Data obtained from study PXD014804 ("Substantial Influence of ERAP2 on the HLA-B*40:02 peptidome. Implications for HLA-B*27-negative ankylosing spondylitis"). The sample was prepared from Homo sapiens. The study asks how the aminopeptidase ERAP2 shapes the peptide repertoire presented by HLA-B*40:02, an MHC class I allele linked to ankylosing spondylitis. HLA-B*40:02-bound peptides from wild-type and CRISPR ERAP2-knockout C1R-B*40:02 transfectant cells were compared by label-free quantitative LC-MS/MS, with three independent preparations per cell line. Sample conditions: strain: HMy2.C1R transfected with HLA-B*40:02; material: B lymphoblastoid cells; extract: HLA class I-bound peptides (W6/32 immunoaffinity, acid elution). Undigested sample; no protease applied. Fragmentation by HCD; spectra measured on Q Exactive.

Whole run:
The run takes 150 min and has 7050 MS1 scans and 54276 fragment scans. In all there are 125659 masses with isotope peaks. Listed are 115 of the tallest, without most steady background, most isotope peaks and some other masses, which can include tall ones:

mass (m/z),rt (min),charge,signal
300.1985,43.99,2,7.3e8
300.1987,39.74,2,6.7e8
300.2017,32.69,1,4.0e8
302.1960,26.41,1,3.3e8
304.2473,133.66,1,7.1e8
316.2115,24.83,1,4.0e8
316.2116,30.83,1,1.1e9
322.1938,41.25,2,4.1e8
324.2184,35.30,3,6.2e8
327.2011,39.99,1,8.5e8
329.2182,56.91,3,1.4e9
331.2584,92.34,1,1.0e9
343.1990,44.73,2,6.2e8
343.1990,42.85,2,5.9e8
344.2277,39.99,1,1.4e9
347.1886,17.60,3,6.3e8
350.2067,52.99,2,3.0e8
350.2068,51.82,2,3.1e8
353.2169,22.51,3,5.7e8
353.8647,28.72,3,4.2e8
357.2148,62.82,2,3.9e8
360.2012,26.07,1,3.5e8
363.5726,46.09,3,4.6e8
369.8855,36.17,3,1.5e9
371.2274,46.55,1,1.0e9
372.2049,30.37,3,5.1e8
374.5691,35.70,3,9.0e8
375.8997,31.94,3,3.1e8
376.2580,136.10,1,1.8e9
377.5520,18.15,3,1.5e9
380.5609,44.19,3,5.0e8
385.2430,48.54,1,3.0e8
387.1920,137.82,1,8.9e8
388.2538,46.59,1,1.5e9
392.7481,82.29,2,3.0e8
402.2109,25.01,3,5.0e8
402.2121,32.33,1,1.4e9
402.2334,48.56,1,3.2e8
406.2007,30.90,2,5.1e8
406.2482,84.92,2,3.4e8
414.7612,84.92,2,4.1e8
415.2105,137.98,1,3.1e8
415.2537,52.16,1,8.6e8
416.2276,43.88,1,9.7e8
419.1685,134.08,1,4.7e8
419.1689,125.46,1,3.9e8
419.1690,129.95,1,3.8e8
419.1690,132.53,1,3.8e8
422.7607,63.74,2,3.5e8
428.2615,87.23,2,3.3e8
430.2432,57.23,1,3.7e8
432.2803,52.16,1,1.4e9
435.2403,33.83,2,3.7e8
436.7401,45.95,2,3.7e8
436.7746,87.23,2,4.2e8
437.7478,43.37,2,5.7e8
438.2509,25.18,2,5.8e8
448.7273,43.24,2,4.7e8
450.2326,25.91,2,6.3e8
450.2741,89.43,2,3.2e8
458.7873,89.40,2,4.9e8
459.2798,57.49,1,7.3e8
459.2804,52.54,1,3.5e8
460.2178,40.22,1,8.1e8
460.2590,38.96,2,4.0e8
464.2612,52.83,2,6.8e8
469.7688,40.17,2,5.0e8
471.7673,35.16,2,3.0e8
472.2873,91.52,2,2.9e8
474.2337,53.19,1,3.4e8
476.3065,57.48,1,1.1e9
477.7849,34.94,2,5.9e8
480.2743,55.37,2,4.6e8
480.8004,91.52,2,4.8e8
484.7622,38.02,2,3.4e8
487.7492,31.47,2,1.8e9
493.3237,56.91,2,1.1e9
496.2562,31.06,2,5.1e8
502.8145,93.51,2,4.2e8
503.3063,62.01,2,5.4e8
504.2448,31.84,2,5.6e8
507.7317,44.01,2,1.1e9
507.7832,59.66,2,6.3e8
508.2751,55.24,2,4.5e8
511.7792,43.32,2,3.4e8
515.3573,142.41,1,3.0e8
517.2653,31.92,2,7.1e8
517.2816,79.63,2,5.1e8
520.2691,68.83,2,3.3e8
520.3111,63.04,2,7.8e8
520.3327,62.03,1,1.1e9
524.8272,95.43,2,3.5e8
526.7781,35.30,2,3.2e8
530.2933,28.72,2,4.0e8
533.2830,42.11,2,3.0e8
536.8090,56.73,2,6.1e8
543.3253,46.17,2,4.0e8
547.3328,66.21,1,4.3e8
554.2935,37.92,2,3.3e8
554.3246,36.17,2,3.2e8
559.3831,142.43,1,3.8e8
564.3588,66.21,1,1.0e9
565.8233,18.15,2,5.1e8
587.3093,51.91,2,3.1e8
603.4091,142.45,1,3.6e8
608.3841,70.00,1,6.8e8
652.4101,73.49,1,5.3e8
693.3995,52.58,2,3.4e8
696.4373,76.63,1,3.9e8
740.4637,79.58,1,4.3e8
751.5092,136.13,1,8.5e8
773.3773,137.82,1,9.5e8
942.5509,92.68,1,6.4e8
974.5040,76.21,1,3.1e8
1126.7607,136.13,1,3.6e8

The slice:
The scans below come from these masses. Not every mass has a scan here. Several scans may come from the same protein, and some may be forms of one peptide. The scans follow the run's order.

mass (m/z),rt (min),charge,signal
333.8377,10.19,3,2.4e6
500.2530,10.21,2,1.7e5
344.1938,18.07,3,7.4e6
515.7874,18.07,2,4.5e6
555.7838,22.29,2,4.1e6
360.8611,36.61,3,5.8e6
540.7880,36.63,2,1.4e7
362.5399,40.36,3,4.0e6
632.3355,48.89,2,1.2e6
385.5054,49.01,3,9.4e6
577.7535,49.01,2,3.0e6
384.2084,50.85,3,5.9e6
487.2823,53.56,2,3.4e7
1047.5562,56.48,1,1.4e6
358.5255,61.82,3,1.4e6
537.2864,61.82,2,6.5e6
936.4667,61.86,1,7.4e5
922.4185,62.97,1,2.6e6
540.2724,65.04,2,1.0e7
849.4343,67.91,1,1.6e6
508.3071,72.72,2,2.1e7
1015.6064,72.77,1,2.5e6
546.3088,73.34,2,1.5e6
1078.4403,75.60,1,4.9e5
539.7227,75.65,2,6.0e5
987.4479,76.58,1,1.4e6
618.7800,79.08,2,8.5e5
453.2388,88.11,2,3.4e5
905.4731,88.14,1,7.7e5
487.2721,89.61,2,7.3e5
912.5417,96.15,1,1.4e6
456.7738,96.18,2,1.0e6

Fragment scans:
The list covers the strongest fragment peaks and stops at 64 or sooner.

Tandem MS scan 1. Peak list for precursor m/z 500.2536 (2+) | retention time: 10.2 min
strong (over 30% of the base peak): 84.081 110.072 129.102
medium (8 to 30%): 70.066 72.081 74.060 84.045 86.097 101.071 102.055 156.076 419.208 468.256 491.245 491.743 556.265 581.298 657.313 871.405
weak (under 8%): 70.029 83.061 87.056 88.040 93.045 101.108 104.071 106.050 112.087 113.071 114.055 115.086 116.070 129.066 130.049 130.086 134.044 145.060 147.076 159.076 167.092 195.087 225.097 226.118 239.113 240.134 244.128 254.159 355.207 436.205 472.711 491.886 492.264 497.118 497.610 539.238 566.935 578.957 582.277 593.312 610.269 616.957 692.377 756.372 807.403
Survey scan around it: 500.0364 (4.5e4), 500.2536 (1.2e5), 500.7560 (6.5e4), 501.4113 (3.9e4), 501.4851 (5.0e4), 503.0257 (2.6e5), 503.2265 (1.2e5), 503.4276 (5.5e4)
Annotation: 419.21 is y3; 556.27 is y4; 657.31 is y5; 756.37 is y6; 871.41 is y7; 436.21 is y7^2; 244.13 is b2; 581.30 is b5; 102.06 is y1-CH4SO; 355.21 is y3-CH4SO; 492.26 is y4-CH4SO; 539.24 is y4-NH3; 593.31 is y5-CH4SO; 692.38 is y6-CH4SO; 807.40 is y7-CH4SO; 226.12 is b2-H2O; 101.11 is a1; 468.26 is prec-CH4SO^2; 491.25 is prec-H2O^2; 491.74 is prec-NH3^2; 239.11 is internal-TH; 254.16 is internal-PR; 70.07 is imm P; 72.08 is imm V; 74.06 is imm T; 84.08 is imm K-NH3; 88.04 is imm D; 110.07 is imm H; 112.09 is imm R-NH3
Top hit: KDVTHPRM(ox)
Match confidence: high, 99%
Source protein: T-complex protein 1 subunit gamma (CCT3, P49368)

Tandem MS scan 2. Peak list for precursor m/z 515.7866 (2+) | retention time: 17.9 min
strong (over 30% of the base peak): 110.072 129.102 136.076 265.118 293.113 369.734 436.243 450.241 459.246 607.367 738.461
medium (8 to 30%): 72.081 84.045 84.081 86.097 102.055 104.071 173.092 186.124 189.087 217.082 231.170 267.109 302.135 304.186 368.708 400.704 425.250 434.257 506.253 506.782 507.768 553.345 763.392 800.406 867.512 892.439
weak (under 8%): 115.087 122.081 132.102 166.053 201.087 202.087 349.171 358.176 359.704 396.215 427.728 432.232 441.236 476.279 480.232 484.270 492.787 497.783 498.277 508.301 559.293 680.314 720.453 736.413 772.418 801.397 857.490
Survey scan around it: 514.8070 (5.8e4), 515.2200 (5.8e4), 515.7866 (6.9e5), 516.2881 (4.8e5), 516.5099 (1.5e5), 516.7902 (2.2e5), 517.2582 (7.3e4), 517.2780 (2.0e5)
Annotation: 132.10 is y1; 231.17 is y2; 425.25 is y4; 553.35 is y5; 738.46 is y7; 369.73 is y7^2; 434.26 is y8^2; 293.11 is b2; 800.41 is b7; 400.70 is b7^2; 450.24 is b8^2; 441.24 is b8-H2O^2; 265.12 is a2; 506.78 is prec-H2O^2; 186.12 is internal-GK; 72.08 is imm V; 84.05 is imm E-H2O; 84.08 is imm K-NH3; 86.10 is imm L/I; 102.06 is imm E; 110.07 is imm H; 136.08 is imm Y
Top hit: YEGKKGHVL
Match confidence: high, 99%
Source protein: Nuclear receptor corepressor 2 (NCOR2, Q9Y618)

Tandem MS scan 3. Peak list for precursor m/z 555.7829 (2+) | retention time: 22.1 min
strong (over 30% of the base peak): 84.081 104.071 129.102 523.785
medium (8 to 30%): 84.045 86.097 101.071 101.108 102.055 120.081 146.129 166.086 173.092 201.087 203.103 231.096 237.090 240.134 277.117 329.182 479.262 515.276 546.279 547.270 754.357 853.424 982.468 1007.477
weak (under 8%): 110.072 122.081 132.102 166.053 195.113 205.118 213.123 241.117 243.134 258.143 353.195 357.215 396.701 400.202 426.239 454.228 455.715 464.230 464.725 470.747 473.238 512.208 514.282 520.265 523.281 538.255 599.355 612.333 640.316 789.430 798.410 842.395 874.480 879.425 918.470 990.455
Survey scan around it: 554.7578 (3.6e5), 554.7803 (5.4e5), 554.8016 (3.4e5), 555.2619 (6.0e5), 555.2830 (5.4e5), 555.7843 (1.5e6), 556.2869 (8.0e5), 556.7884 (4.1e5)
Annotation: 237.09 is y2; 640.32 is y5; 754.36 is y6; 853.42 is y7; 982.47 is y8; 258.14 is b2; 357.22 is b3; 599.36 is b5; 874.48 is b7; 173.09 is y2-CH4SO; 789.43 is y7-CH4SO; 918.47 is y8-CH4SO; 240.13 is b2-H2O; 241.12 is b2-NH3; 454.23 is b4-NH3; 101.11 is a1; 523.79 is prec-CH4SO^2; 547.27 is prec-NH3^2; 84.05 is imm E-H2O; 84.08 is imm K-NH3; 101.07 is imm Q; 102.06 is imm E; 120.08 is imm F
Top hit: KEVNKFQM(ox)A
Match confidence: high, 99%
Source protein: Signal recognition particle 14 kDa protein (SRP14, P37108)

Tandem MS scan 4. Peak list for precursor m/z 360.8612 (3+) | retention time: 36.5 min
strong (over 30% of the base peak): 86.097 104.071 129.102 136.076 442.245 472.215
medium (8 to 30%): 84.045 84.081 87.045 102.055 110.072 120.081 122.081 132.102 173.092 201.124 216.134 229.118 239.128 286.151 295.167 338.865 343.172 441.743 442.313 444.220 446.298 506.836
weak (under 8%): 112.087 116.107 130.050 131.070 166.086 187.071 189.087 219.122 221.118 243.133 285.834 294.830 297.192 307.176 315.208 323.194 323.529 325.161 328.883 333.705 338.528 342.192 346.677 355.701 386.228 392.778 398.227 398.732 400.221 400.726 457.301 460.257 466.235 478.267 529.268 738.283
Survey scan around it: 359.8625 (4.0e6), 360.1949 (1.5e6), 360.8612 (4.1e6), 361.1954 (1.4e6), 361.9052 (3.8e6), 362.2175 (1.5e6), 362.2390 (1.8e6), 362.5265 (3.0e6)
Annotation: 132.10 is y1; 446.30 is y4; 286.15 is b2; 343.17 is b3; 472.22 is b4; 325.16 is b3-H2O; 466.24 is b8-H2O^2; 444.22 is a4; 478.27 is internal-YSKV; 84.05 is imm E-H2O; 84.08 is imm K-NH3; 86.10 is imm L/I; 102.06 is imm E; 112.09 is imm R-NH3; 136.08 is imm Y
Top hit: REGEYSKVL
Match confidence: high, 99%
Source protein: Large ribosomal subunit protein uL14m (MRPL14, Q6P1L8)

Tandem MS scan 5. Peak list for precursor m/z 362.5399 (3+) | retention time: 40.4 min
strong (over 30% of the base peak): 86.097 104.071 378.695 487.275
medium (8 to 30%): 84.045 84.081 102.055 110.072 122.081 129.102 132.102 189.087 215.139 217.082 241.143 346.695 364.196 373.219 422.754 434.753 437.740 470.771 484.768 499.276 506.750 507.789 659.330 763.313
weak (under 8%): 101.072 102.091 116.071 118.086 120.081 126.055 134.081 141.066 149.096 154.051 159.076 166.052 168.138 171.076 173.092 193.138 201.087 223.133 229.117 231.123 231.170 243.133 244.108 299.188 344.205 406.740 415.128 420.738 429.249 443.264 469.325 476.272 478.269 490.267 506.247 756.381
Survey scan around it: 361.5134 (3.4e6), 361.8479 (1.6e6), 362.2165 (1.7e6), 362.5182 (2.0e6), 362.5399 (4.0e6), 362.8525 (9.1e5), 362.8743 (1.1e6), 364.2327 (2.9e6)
Annotation: 118.09 is y1; 443.26 is y7^2; 507.79 is y8^2; 201.09 is b2; 364.20 is b6^2; 420.74 is b7^2; 484.77 is b8^2; 229.12 is y2-NH3; 434.75 is y7-NH3^2; 499.28 is y8-NH3^2; 173.09 is a2; 84.05 is imm E-H2O; 86.10 is imm L/I; 101.07 is imm Q; 102.06 is imm E
Top hit: AERVDRLQV
Match confidence: high, 99%
Source protein: Actin-binding protein WASF2 (WASF2, Q9Y6W5)

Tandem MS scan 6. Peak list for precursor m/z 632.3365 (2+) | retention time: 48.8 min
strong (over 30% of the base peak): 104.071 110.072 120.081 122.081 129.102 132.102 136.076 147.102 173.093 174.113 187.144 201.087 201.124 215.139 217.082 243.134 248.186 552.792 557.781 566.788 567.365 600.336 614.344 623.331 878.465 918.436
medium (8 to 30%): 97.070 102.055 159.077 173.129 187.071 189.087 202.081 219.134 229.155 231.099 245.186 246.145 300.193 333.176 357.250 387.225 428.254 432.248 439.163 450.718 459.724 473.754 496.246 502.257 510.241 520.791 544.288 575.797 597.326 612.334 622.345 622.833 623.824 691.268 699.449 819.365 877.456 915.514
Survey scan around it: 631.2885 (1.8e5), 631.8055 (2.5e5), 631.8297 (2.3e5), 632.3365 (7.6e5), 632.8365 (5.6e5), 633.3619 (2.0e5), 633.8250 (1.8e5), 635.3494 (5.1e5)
Annotation: 132.10 is y1; 245.19 is y2; 691.27 is b5; 819.37 is b6; 918.44 is b7; 459.72 is b7^2; 510.24 is b8^2; 566.79 is b9^2; 450.72 is b7-H2O^2; 557.78 is b9-H2O^2; 600.34 is prec-CH4SO^2; 623.33 is prec-H2O^2; 623.82 is prec-NH3^2; 102.06 is imm E
Top hit: REM(ox)EEKVTLL
Match confidence: low, 55%
Source protein: Serine/threonine-protein kinase Nek9 (NEK9, Q8TD19), if the peptide is right

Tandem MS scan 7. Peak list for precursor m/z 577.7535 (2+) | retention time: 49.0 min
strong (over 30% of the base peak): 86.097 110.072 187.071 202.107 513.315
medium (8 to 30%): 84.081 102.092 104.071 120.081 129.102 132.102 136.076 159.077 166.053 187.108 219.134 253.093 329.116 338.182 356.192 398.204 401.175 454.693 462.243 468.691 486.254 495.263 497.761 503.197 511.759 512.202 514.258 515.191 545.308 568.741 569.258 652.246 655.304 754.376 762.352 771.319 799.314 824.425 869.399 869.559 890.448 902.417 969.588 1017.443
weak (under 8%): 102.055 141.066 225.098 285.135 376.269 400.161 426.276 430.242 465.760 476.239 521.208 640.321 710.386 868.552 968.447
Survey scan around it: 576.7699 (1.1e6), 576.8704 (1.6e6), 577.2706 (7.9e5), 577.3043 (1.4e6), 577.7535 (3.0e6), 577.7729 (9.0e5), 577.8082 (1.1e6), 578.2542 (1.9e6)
Annotation: 132.10 is y1; 219.13 is y2; 356.19 is y3; 640.32 is y5; 902.42 is y7; 1017.44 is y8; 253.09 is b2; 400.16 is b3; 515.19 is b4; 652.25 is b5; 799.31 is b6; 468.69 is b7^2; 512.20 is b8^2; 338.18 is y3-H2O; 503.20 is b8-H2O^2; 225.10 is a2; 771.32 is a6; 86.10 is imm L/I; 110.07 is imm H; 120.08 is imm F
Top hit: HDFDHFHSL
Match confidence: high, 99%
Source protein: RNA 5'-monophosphate methyltransferase (BCDIN3D, Q7Z5W3)

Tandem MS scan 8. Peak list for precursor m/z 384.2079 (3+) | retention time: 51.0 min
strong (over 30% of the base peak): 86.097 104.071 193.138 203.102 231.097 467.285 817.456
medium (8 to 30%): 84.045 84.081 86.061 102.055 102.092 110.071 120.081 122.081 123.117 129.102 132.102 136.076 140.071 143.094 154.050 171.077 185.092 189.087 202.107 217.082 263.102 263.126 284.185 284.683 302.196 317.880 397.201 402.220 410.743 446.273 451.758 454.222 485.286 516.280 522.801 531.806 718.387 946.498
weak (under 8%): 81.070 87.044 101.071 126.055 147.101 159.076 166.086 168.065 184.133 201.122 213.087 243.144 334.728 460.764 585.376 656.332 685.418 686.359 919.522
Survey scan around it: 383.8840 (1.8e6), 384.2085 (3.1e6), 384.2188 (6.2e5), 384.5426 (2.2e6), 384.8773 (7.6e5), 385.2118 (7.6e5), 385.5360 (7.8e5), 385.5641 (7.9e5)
Annotation: no assignments
Top hit: unidentified

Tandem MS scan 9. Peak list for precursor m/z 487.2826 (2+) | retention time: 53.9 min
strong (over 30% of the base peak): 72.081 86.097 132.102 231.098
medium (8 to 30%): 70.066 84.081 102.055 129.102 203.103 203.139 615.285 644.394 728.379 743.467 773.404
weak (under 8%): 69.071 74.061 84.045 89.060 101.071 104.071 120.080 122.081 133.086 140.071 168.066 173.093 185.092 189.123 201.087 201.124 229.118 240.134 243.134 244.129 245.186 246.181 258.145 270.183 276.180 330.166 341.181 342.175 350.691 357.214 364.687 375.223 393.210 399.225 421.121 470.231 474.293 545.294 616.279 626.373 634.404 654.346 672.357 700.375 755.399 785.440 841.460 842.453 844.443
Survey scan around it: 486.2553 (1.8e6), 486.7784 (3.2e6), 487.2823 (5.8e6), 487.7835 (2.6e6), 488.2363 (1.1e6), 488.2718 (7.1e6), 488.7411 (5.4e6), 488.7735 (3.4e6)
Annotation: 246.18 is y2; 375.22 is y3; 474.29 is y4; 644.39 is y6; 743.47 is y7; 231.10 is b2; 330.17 is b3; 728.38 is b7; 357.21 is y3-H2O; 74.06 is a1; 203.10 is a2; 201.12 is internal-EV-CO; 229.12 is internal-EV; 240.13 is internal-EK-H2O; 258.15 is internal-EK; 270.18 is internal-VGL; 399.23 is internal-EVGL; 72.08 is imm V; 84.05 is imm E-H2O; 84.08 is imm K-NH3; 86.10 is imm L/I; 102.06 is imm E
Top hit: TEVGLVEKV
Match confidence: high, 99%
Source protein: Lipopolysaccharide-responsive and beige-like anchor protein (LRBA, P50851)

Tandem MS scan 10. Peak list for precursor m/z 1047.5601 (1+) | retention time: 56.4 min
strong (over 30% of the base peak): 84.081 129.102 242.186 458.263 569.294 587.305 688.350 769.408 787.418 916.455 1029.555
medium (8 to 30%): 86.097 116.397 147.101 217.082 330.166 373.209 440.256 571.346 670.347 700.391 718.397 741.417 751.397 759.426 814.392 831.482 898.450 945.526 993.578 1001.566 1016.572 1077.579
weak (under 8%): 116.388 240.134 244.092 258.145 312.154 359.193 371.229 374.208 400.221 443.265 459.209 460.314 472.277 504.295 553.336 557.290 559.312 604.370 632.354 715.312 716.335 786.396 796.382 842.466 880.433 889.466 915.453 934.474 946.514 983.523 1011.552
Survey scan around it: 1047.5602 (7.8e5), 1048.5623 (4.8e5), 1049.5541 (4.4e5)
Annotation: 718.40 is y6; 831.48 is y7; 217.08 is b2; 330.17 is b3; 458.26 is b4; 587.31 is b5; 688.35 is b6; 787.42 is b7; 916.46 is b8; 700.39 is y6-H2O; 569.29 is b5-H2O; 670.35 is b6-H2O; 769.41 is b7-H2O; 898.45 is b8-H2O; 559.31 is a5; 759.43 is a7; 1029.56 is prec-H2O; 240.13 is internal-KE-H2O; 242.19 is internal-LK; 258.15 is internal-KE; 359.19 is internal-KET; 371.23 is internal-ELK; 459.21 is internal-ETVE; 472.28 is internal-LKET; 84.08 is imm K-NH3; 86.10 is imm L/I
Top hit: SELKETVEL
Match confidence: high, 99%
Source protein: Golgin subfamily A member 2 (GOLGA2, Q08379)

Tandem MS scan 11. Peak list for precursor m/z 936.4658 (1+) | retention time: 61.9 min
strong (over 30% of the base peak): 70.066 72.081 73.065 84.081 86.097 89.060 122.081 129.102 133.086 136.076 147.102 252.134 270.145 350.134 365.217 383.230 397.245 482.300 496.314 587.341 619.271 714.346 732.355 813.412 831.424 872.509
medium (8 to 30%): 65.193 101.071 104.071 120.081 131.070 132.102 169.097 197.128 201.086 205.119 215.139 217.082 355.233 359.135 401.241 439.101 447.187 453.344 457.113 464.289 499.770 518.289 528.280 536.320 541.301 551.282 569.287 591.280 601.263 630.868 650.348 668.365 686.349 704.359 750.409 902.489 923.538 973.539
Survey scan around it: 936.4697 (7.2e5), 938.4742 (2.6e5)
Annotation: 205.12 is y2; 587.34 is y6; 750.41 is y7; 350.13 is b3; 447.19 is b4; 619.27 is b6; 732.36 is b7; 831.42 is b8; 401.24 is y4-H2O; 601.26 is b6-H2O; 714.35 is b7-H2O; 813.41 is b8-H2O; 591.28 is a6; 704.36 is a7; 252.13 is internal-PAT-H2O; 270.15 is internal-PAT; 383.23 is internal-PATL; 482.30 is internal-PATLV; 70.07 is imm P; 72.08 is imm V; 86.10 is imm L/I; 136.08 is imm Y
Top hit: GEYPATLVS
Match confidence: high, 99%
Source protein: FMR1-interacting protein NUFIP2 (NUFIP2, Q7Z417)

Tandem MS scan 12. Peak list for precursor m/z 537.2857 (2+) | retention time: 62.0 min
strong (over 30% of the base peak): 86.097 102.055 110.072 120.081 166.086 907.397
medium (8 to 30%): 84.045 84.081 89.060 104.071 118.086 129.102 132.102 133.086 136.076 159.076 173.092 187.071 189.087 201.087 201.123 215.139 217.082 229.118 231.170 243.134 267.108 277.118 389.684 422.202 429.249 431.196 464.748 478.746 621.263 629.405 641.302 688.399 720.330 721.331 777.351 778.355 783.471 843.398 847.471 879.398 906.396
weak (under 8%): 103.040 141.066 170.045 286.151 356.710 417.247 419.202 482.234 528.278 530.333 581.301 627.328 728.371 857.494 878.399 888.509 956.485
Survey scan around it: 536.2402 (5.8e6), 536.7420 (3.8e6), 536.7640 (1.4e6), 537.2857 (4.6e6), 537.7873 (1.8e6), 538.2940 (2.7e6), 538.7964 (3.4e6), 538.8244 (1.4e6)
Annotation: 118.09 is y1; 231.17 is y2; 857.49 is y7; 429.25 is y7^2; 217.08 is b2; 482.23 is b4; 581.30 is b5; 728.37 is b6; 843.40 is b7; 422.20 is b7^2; 956.49 is b8; 478.75 is b8^2; 189.09 is a2; 528.28 is prec-H2O^2; 84.05 is imm E-H2O; 84.08 is imm K-NH3; 86.10 is imm L/I; 102.06 is imm E; 110.07 is imm H; 120.08 is imm F
Top hit: SEHKVFDLV
Match confidence: high, 99%
Source protein: Fanconi anemia group D2 protein (FANCD2, Q9BXW9)

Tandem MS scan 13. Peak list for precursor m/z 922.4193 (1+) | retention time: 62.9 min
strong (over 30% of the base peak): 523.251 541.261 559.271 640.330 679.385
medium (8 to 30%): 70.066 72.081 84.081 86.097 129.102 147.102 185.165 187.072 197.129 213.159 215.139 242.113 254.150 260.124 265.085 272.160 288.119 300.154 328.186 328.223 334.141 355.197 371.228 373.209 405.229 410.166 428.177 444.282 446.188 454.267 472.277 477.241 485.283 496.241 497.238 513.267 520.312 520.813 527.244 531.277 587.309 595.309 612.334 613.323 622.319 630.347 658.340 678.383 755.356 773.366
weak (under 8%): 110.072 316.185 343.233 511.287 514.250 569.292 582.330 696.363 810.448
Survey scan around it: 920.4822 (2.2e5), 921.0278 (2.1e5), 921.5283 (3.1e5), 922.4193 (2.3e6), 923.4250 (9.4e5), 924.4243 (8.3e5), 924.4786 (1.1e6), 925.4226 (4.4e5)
Annotation: 265.09 is y2; 477.24 is y4; 187.07 is b2; 288.12 is b3; 446.19 is b5; 559.27 is b6; 658.34 is b7; 773.37 is b8; 428.18 is b5-H2O; 541.26 is b6-H2O; 640.33 is b7-H2O; 755.36 is b8-H2O; 260.12 is a3; 531.28 is a6; 630.35 is a7; 254.15 is internal-GTL-H2O; 272.16 is internal-GTL; 328.19 is internal-LVD; 371.23 is internal-GTLV; 373.21 is internal-TGTL; 72.08 is imm V; 86.10 is imm L/I
Top hit: GETGTLVDM
Match confidence: high, 99%
Source protein: T-complex protein 1 subunit gamma (CCT3, P49368)

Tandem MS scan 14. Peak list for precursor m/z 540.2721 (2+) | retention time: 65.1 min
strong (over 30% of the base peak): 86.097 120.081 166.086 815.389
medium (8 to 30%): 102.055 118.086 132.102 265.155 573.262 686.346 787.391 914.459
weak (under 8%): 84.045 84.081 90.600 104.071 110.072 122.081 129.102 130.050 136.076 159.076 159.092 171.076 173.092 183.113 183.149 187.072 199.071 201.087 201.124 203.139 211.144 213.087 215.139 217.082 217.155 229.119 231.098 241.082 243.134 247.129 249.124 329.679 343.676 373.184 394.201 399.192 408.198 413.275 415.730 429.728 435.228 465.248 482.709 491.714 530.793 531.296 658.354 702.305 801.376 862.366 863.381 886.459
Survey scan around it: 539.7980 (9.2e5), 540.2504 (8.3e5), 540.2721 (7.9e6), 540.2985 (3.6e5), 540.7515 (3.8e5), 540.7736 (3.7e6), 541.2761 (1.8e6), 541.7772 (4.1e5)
Annotation: 166.09 is y1; 265.16 is y2; 394.20 is y3; 217.08 is b2; 373.18 is b3; 573.26 is b5; 686.35 is b6; 343.68 is b6^2; 815.39 is b7; 408.20 is b7^2; 914.46 is b8; 199.07 is b2-H2O; 399.19 is b7-H2O^2; 658.35 is a6; 787.39 is a7; 886.46 is a8; 173.09 is internal-EA-CO; 201.09 is internal-EA; 201.12 is internal-EV-CO; 215.14 is internal-IE-CO; 229.12 is internal-EV; 243.13 is internal-IE; 84.05 is imm E-H2O; 86.10 is imm L/I; 102.06 is imm E; 120.08 is imm F
Top hit: SEREAIEVF
Match confidence: high, 99%
Source protein: Guanylate-binding protein 2 (GBP2, P32456) (or a close relative)

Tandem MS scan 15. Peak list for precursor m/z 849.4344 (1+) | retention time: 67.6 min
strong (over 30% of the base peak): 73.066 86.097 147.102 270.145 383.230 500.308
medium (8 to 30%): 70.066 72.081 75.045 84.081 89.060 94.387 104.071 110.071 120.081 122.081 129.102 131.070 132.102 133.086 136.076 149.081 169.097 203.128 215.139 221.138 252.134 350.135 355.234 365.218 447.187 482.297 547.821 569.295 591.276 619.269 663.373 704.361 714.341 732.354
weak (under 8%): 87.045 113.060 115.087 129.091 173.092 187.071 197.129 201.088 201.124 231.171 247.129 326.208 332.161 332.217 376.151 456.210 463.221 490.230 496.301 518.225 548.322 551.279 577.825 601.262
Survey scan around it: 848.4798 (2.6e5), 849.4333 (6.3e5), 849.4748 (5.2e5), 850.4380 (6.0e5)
Against scan 11, the neutral mass is about 87.03 Da lighter. The peaks in common include that scan's b3, b4, b6 and b7. Moved by the same mass: scan 11's y6 to 500.31 (y5 here), y7 to 663.37 (y6 here).
Annotation: 231.17 is y2; 332.22 is y3; 500.31 is y5; 663.37 is y6; 187.07 is b2; 350.14 is b3; 447.19 is b4; 518.23 is b5; 619.27 is b6; 732.35 is b7; 482.30 is y5-H2O; 601.26 is b6-H2O; 714.34 is b7-H2O; 490.23 is a5; 591.28 is a6; 704.36 is a7; 252.13 is internal-PAT-H2O; 270.15 is internal-PAT; 332.16 is internal-YPA; 383.23 is internal-PATL; 70.07 is imm P; 72.08 is imm V; 86.10 is imm L/I; 136.08 is imm Y
Top hit: GEYPATLV
Match confidence: high, 99%
Source protein: FMR1-interacting protein NUFIP2 (NUFIP2, Q7Z417)

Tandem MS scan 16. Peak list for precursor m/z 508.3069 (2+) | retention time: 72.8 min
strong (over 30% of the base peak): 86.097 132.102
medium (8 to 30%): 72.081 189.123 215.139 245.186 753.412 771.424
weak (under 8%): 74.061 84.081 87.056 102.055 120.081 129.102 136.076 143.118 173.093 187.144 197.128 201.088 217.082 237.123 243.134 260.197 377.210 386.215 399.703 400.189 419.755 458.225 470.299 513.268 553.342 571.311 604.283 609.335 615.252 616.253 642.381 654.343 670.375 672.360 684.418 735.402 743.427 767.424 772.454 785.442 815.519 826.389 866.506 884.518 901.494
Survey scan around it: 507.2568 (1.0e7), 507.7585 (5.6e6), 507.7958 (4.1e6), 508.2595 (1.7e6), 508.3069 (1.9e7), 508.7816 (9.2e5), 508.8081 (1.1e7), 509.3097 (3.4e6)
Annotation: 132.10 is y1; 245.19 is y2; 815.52 is y7; 201.09 is b2; 458.23 is b4; 571.31 is b5; 670.38 is b6; 771.42 is b7; 386.22 is b7^2; 884.52 is b8; 753.41 is b7-H2O; 377.21 is b7-H2O^2; 866.51 is b8-H2O; 173.09 is a2; 642.38 is a6; 743.43 is a7; 187.14 is internal-TI-CO; 197.13 is internal-TI-H2O; 215.14 is internal-TI; 243.13 is internal-EL; 470.30 is internal-KELV; 72.08 is imm V; 74.06 is imm T; 84.08 is imm K-NH3; 86.10 is imm L/I; 102.06 is imm E
Top hit: AEKELVTII
Match confidence: high, 98%
Source protein: DNA replication complex GINS protein PSF2 (GINS2, Q9Y248)

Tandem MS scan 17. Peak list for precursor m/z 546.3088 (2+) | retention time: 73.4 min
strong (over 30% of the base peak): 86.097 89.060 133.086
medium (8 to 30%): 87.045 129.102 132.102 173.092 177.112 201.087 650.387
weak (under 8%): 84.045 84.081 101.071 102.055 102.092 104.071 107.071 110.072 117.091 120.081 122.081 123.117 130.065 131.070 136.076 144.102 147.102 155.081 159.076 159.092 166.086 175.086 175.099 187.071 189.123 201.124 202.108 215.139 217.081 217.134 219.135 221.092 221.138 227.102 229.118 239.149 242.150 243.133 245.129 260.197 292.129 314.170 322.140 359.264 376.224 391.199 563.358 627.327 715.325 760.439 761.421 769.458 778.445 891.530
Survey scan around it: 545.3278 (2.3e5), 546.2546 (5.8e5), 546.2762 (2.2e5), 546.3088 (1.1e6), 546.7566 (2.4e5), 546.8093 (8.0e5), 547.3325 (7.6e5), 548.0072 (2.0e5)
Annotation: 132.10 is y1; 260.20 is y2; 359.26 is y3; 563.36 is y5; 650.39 is y6; 778.45 is y7; 891.53 is y8; 201.09 is b2; 314.17 is b3; 760.44 is y7-H2O; 761.42 is y7-NH3; 173.09 is a2; 292.13 is internal-SGF; 391.20 is internal-SGFV; 84.05 is imm E-H2O; 84.08 is imm K-NH3; 86.10 is imm L/I; 101.07 is imm Q; 102.06 is imm E; 120.08 is imm F
Top hit: AELQSGFVKL
Match confidence: high, 99%
Source protein: Golgin subfamily A member 2 (GOLGA2, Q08379)

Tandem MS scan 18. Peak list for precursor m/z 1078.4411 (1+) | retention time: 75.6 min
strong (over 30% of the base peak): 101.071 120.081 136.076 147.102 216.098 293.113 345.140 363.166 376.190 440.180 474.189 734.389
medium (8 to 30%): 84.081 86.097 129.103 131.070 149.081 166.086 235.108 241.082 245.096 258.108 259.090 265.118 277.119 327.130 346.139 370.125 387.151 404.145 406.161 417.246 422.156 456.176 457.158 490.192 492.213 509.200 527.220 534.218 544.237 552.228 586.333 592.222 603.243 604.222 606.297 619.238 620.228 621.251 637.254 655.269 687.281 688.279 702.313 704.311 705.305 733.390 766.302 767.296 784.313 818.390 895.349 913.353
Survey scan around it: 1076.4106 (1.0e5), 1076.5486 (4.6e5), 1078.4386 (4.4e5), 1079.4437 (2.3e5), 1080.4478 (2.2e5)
Annotation: 166.09 is y1; 552.23 is y4; 293.11 is b2; 440.18 is b3; 655.27 is b5; 784.31 is b6; 913.35 is b7; 277.12 is y2-H2O; 406.16 is y3-H2O; 534.22 is y4-H2O; 621.25 is y5-H2O; 509.20 is b4-H2O; 637.25 is b5-H2O; 766.30 is b6-H2O; 895.35 is b7-H2O; 265.12 is a2; 327.13 is internal-SQE-H2O; 345.14 is internal-SQE; 363.17 is internal-FSQ; 387.15 is internal-QEE; 101.07 is imm Q; 120.08 is imm F; 136.08 is imm Y
Top hit: YEFSQEEF
Match confidence: high, 99%
Source protein: Nuclear pore complex protein Nup160 (NUP160, Q12769)

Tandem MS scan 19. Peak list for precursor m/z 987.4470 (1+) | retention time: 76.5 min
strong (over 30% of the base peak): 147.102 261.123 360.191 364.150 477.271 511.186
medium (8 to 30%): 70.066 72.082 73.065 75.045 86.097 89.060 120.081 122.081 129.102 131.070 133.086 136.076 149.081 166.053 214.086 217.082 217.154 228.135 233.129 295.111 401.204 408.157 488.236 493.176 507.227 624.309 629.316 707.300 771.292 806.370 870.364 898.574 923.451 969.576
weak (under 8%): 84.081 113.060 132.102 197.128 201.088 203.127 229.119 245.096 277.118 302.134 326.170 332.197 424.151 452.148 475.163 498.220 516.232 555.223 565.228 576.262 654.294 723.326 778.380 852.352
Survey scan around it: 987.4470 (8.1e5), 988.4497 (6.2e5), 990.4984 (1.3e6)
Annotation: 217.15 is y2; 477.27 is y4; 624.31 is y5; 217.08 is b2; 364.15 is b3; 511.19 is b4; 870.36 is b7; 493.18 is b4-H2O; 707.30 is b6-CH4SO; 806.37 is b7-CH4SO; 852.35 is b7-H2O; 923.45 is prec-CH4SO; 360.19 is internal-PYV; 408.16 is internal-M(ox)PY; 424.15 is internal-EFM(ox); 507.23 is internal-M(ox)PYV; 70.07 is imm P; 72.08 is imm V; 120.08 is imm F; 136.08 is imm Y
Top hit: SEFM(ox)PYVV
Match confidence: high, 99%
Source protein: Protein PALS2 (PALS2, Q9NZW5)

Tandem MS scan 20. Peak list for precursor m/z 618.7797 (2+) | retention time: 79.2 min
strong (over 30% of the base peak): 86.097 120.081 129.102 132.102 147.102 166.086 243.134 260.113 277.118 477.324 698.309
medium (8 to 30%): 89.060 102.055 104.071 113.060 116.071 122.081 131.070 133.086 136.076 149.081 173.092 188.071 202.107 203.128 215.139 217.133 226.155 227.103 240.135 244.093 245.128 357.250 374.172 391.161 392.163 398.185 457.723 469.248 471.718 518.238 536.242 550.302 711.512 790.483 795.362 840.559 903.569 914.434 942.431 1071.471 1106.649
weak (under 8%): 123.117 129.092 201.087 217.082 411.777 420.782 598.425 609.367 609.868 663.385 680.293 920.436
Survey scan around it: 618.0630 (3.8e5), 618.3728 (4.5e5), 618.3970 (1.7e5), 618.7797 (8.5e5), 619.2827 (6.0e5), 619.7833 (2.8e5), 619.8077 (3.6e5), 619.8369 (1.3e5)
Annotation: 166.09 is y1; 201.09 is b2; 698.31 is b6; 795.36 is b7; 398.19 is b7^2; 942.43 is b8; 471.72 is b8^2; 1071.47 is b9; 536.24 is b9^2; 277.12 is y2-H2O; 680.29 is b6-H2O; 173.09 is a2; 914.43 is a8; 374.17 is internal-PFE; 102.06 is imm E; 120.08 is imm F
Top hit: AEREPDPFEF
Match confidence: high, 99%
Source protein: Transcription initiation factor TFIID subunit 3 (TAF3, Q5VWG9)

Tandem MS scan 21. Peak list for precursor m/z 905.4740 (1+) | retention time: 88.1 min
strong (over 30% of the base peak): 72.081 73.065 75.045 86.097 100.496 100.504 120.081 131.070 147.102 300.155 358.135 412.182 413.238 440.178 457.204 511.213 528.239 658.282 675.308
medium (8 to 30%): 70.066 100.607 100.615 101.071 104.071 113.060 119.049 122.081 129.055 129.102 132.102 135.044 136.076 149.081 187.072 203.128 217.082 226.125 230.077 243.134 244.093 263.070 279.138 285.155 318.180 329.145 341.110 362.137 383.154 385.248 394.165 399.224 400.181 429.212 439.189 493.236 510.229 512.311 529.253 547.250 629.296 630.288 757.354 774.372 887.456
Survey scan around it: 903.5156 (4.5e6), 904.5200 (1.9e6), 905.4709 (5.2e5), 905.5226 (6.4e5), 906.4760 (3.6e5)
Annotation: 132.10 is y1; 279.14 is y2; 394.17 is y3; 493.24 is y4; 187.07 is b2; 300.16 is b3; 413.24 is b4; 512.31 is b5; 774.37 is b7; 385.25 is a4; 887.46 is prec-H2O; 362.14 is internal-VDM(ox); 72.08 is imm V; 86.10 is imm L/I
Top hit: ADLLVDM(ox)L
Match confidence: fairly high, 90%
Source protein: Lipopolysaccharide-responsive and beige-like anchor protein (LRBA, P50851) (or a close relative)
Probably mixed in: QDNVAFVL/1 at m/z 905.47, with 244.09 is b2; 358.14 is b3; 457.20 is b4; 528.24 is b5; 675.31 is b6

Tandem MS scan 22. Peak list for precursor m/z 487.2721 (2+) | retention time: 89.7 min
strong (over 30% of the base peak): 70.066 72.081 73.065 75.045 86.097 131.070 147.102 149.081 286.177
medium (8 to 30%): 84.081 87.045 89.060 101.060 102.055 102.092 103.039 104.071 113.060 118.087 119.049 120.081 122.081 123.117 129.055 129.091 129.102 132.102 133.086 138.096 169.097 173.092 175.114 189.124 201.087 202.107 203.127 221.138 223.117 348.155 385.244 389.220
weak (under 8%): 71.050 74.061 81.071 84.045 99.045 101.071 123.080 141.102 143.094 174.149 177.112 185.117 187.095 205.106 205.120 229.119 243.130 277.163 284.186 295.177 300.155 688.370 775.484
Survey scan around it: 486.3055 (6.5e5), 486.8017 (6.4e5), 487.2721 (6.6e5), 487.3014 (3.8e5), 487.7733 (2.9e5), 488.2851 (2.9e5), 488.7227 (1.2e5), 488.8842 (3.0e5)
Annotation: 118.09 is y1; 189.12 is y2; 286.18 is y3; 385.24 is y4; 201.09 is b2; 348.16 is b3; 688.37 is b6; 173.09 is a2; 389.22 is internal-FLQ; 70.07 is imm P; 72.08 is imm V; 84.05 is imm E-H2O; 86.10 is imm L/I; 101.07 is imm Q; 102.06 is imm E; 120.08 is imm F
Top hit: AEFLQVPAV
Match confidence: high, 98%
Source protein: Derlin-3 (DERL3, Q96Q80)

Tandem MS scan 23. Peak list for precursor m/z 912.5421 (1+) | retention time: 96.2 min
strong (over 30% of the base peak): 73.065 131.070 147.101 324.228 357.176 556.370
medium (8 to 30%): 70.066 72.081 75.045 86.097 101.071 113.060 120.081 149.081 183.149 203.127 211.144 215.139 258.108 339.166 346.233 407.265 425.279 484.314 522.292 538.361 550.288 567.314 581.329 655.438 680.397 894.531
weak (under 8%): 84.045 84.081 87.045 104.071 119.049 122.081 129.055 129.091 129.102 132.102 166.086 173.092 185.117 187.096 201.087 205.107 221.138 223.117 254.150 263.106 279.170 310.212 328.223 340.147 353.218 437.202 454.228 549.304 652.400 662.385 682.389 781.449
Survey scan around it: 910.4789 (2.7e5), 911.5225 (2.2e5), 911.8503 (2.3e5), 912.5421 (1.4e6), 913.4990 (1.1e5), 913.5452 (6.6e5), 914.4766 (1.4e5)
Annotation: 132.10 is y1; 346.23 is y3; 556.37 is y5; 655.44 is y6; 258.11 is b2; 357.18 is b3; 454.23 is b4; 567.31 is b5; 680.40 is b6; 781.45 is b7; 215.14 is y2-H2O; 328.22 is y3-H2O; 538.36 is y5-H2O; 437.20 is b4-NH3; 549.30 is b5-H2O; 550.29 is b5-NH3; 662.39 is b6-H2O; 101.07 is a1; 652.40 is a6; 894.53 is prec-H2O; 310.21 is internal-VPI; 324.23 is internal-PIL; 425.28 is internal-PILT; 70.07 is imm P; 72.08 is imm V; 84.05 is imm E-H2O; 86.10 is imm L/I
Top hit: QEVPILTL
Match confidence: fairly high, 85%

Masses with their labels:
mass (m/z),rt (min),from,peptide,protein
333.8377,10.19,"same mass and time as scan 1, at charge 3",KDVTHPRM(ox),CCT3
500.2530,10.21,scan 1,KDVTHPRM(ox),CCT3
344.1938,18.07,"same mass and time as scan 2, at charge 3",YEGKKGHVL,NCOR2
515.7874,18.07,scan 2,YEGKKGHVL,NCOR2
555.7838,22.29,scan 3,KEVNKFQM(ox)A,SRP14
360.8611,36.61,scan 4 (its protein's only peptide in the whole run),REGEYSKVL,MRPL14 (rests on one peptide)
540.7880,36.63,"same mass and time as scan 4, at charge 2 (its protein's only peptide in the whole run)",REGEYSKVL,MRPL14 (rests on one peptide)
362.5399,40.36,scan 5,AERVDRLQV,WASF2
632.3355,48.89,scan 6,REM(ox)EEKVTLL (uncertain),"NEK9, if the peptide is right"
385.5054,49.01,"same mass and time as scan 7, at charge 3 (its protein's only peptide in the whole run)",HDFDHFHSL,BCDIN3D (rests on one peptide)
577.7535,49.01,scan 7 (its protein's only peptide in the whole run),HDFDHFHSL,BCDIN3D (rests on one peptide)
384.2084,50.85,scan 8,unlabelled,-
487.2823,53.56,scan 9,TEVGLVEKV,LRBA
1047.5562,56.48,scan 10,SELKETVEL,GOLGA2
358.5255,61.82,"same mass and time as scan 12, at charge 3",SEHKVFDLV,FANCD2
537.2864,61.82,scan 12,SEHKVFDLV,FANCD2
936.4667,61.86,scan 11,GEYPATLVS,NUFIP2
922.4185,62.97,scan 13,GETGTLVDM,CCT3
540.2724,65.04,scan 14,SEREAIEVF,GBP2 (or a close relative)
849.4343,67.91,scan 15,GEYPATLV,NUFIP2
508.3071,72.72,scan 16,AEKELVTII,GINS2
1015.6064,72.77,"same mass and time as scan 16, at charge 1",AEKELVTII,GINS2
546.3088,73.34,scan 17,AELQSGFVKL,GOLGA2
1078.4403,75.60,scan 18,YEFSQEEF,NUP160
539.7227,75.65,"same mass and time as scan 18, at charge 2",YEFSQEEF,NUP160
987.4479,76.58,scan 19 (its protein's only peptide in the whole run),SEFM(ox)PYVV,PALS2 (rests on one peptide)
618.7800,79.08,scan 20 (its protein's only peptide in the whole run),AEREPDPFEF,TAF3 (rests on one peptide)
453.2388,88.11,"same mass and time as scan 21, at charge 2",ADLLVDM(ox)L,LRBA (or a close relative)
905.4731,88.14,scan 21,ADLLVDM(ox)L,LRBA (or a close relative)
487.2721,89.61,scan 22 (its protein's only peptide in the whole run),AEFLQVPAV,DERL3 (rests on one peptide)
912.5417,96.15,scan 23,QEVPILTL,-
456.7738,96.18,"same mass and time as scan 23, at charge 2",QEVPILTL,-

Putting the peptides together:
- Scans 1 and 13: 2 peptides of T-complex protein 1 subunit gamma (CCT3, P49368). These scans cover residues 222-229 and 482-490 of its 545 residues.
- Scans 9 and 21: 2 peptides of Lipopolysaccharide-responsive and beige-like anchor protein (LRBA, P50851). These scans cover residues 129-137 and 149-156 of its 2863 residues. 1 of the peptides could also come from a close relative.
- Scans 10 and 17: 2 peptides of Golgin subfamily A member 2 (GOLGA2, Q08379). These scans cover residues 550-559 and 592-600 of its 1002 residues.
- Scans 11 and 15: 2 peptides of FMR1-interacting protein NUFIP2 (NUFIP2, Q7Z417). These scans cover residues 538-546 of its 695 residues.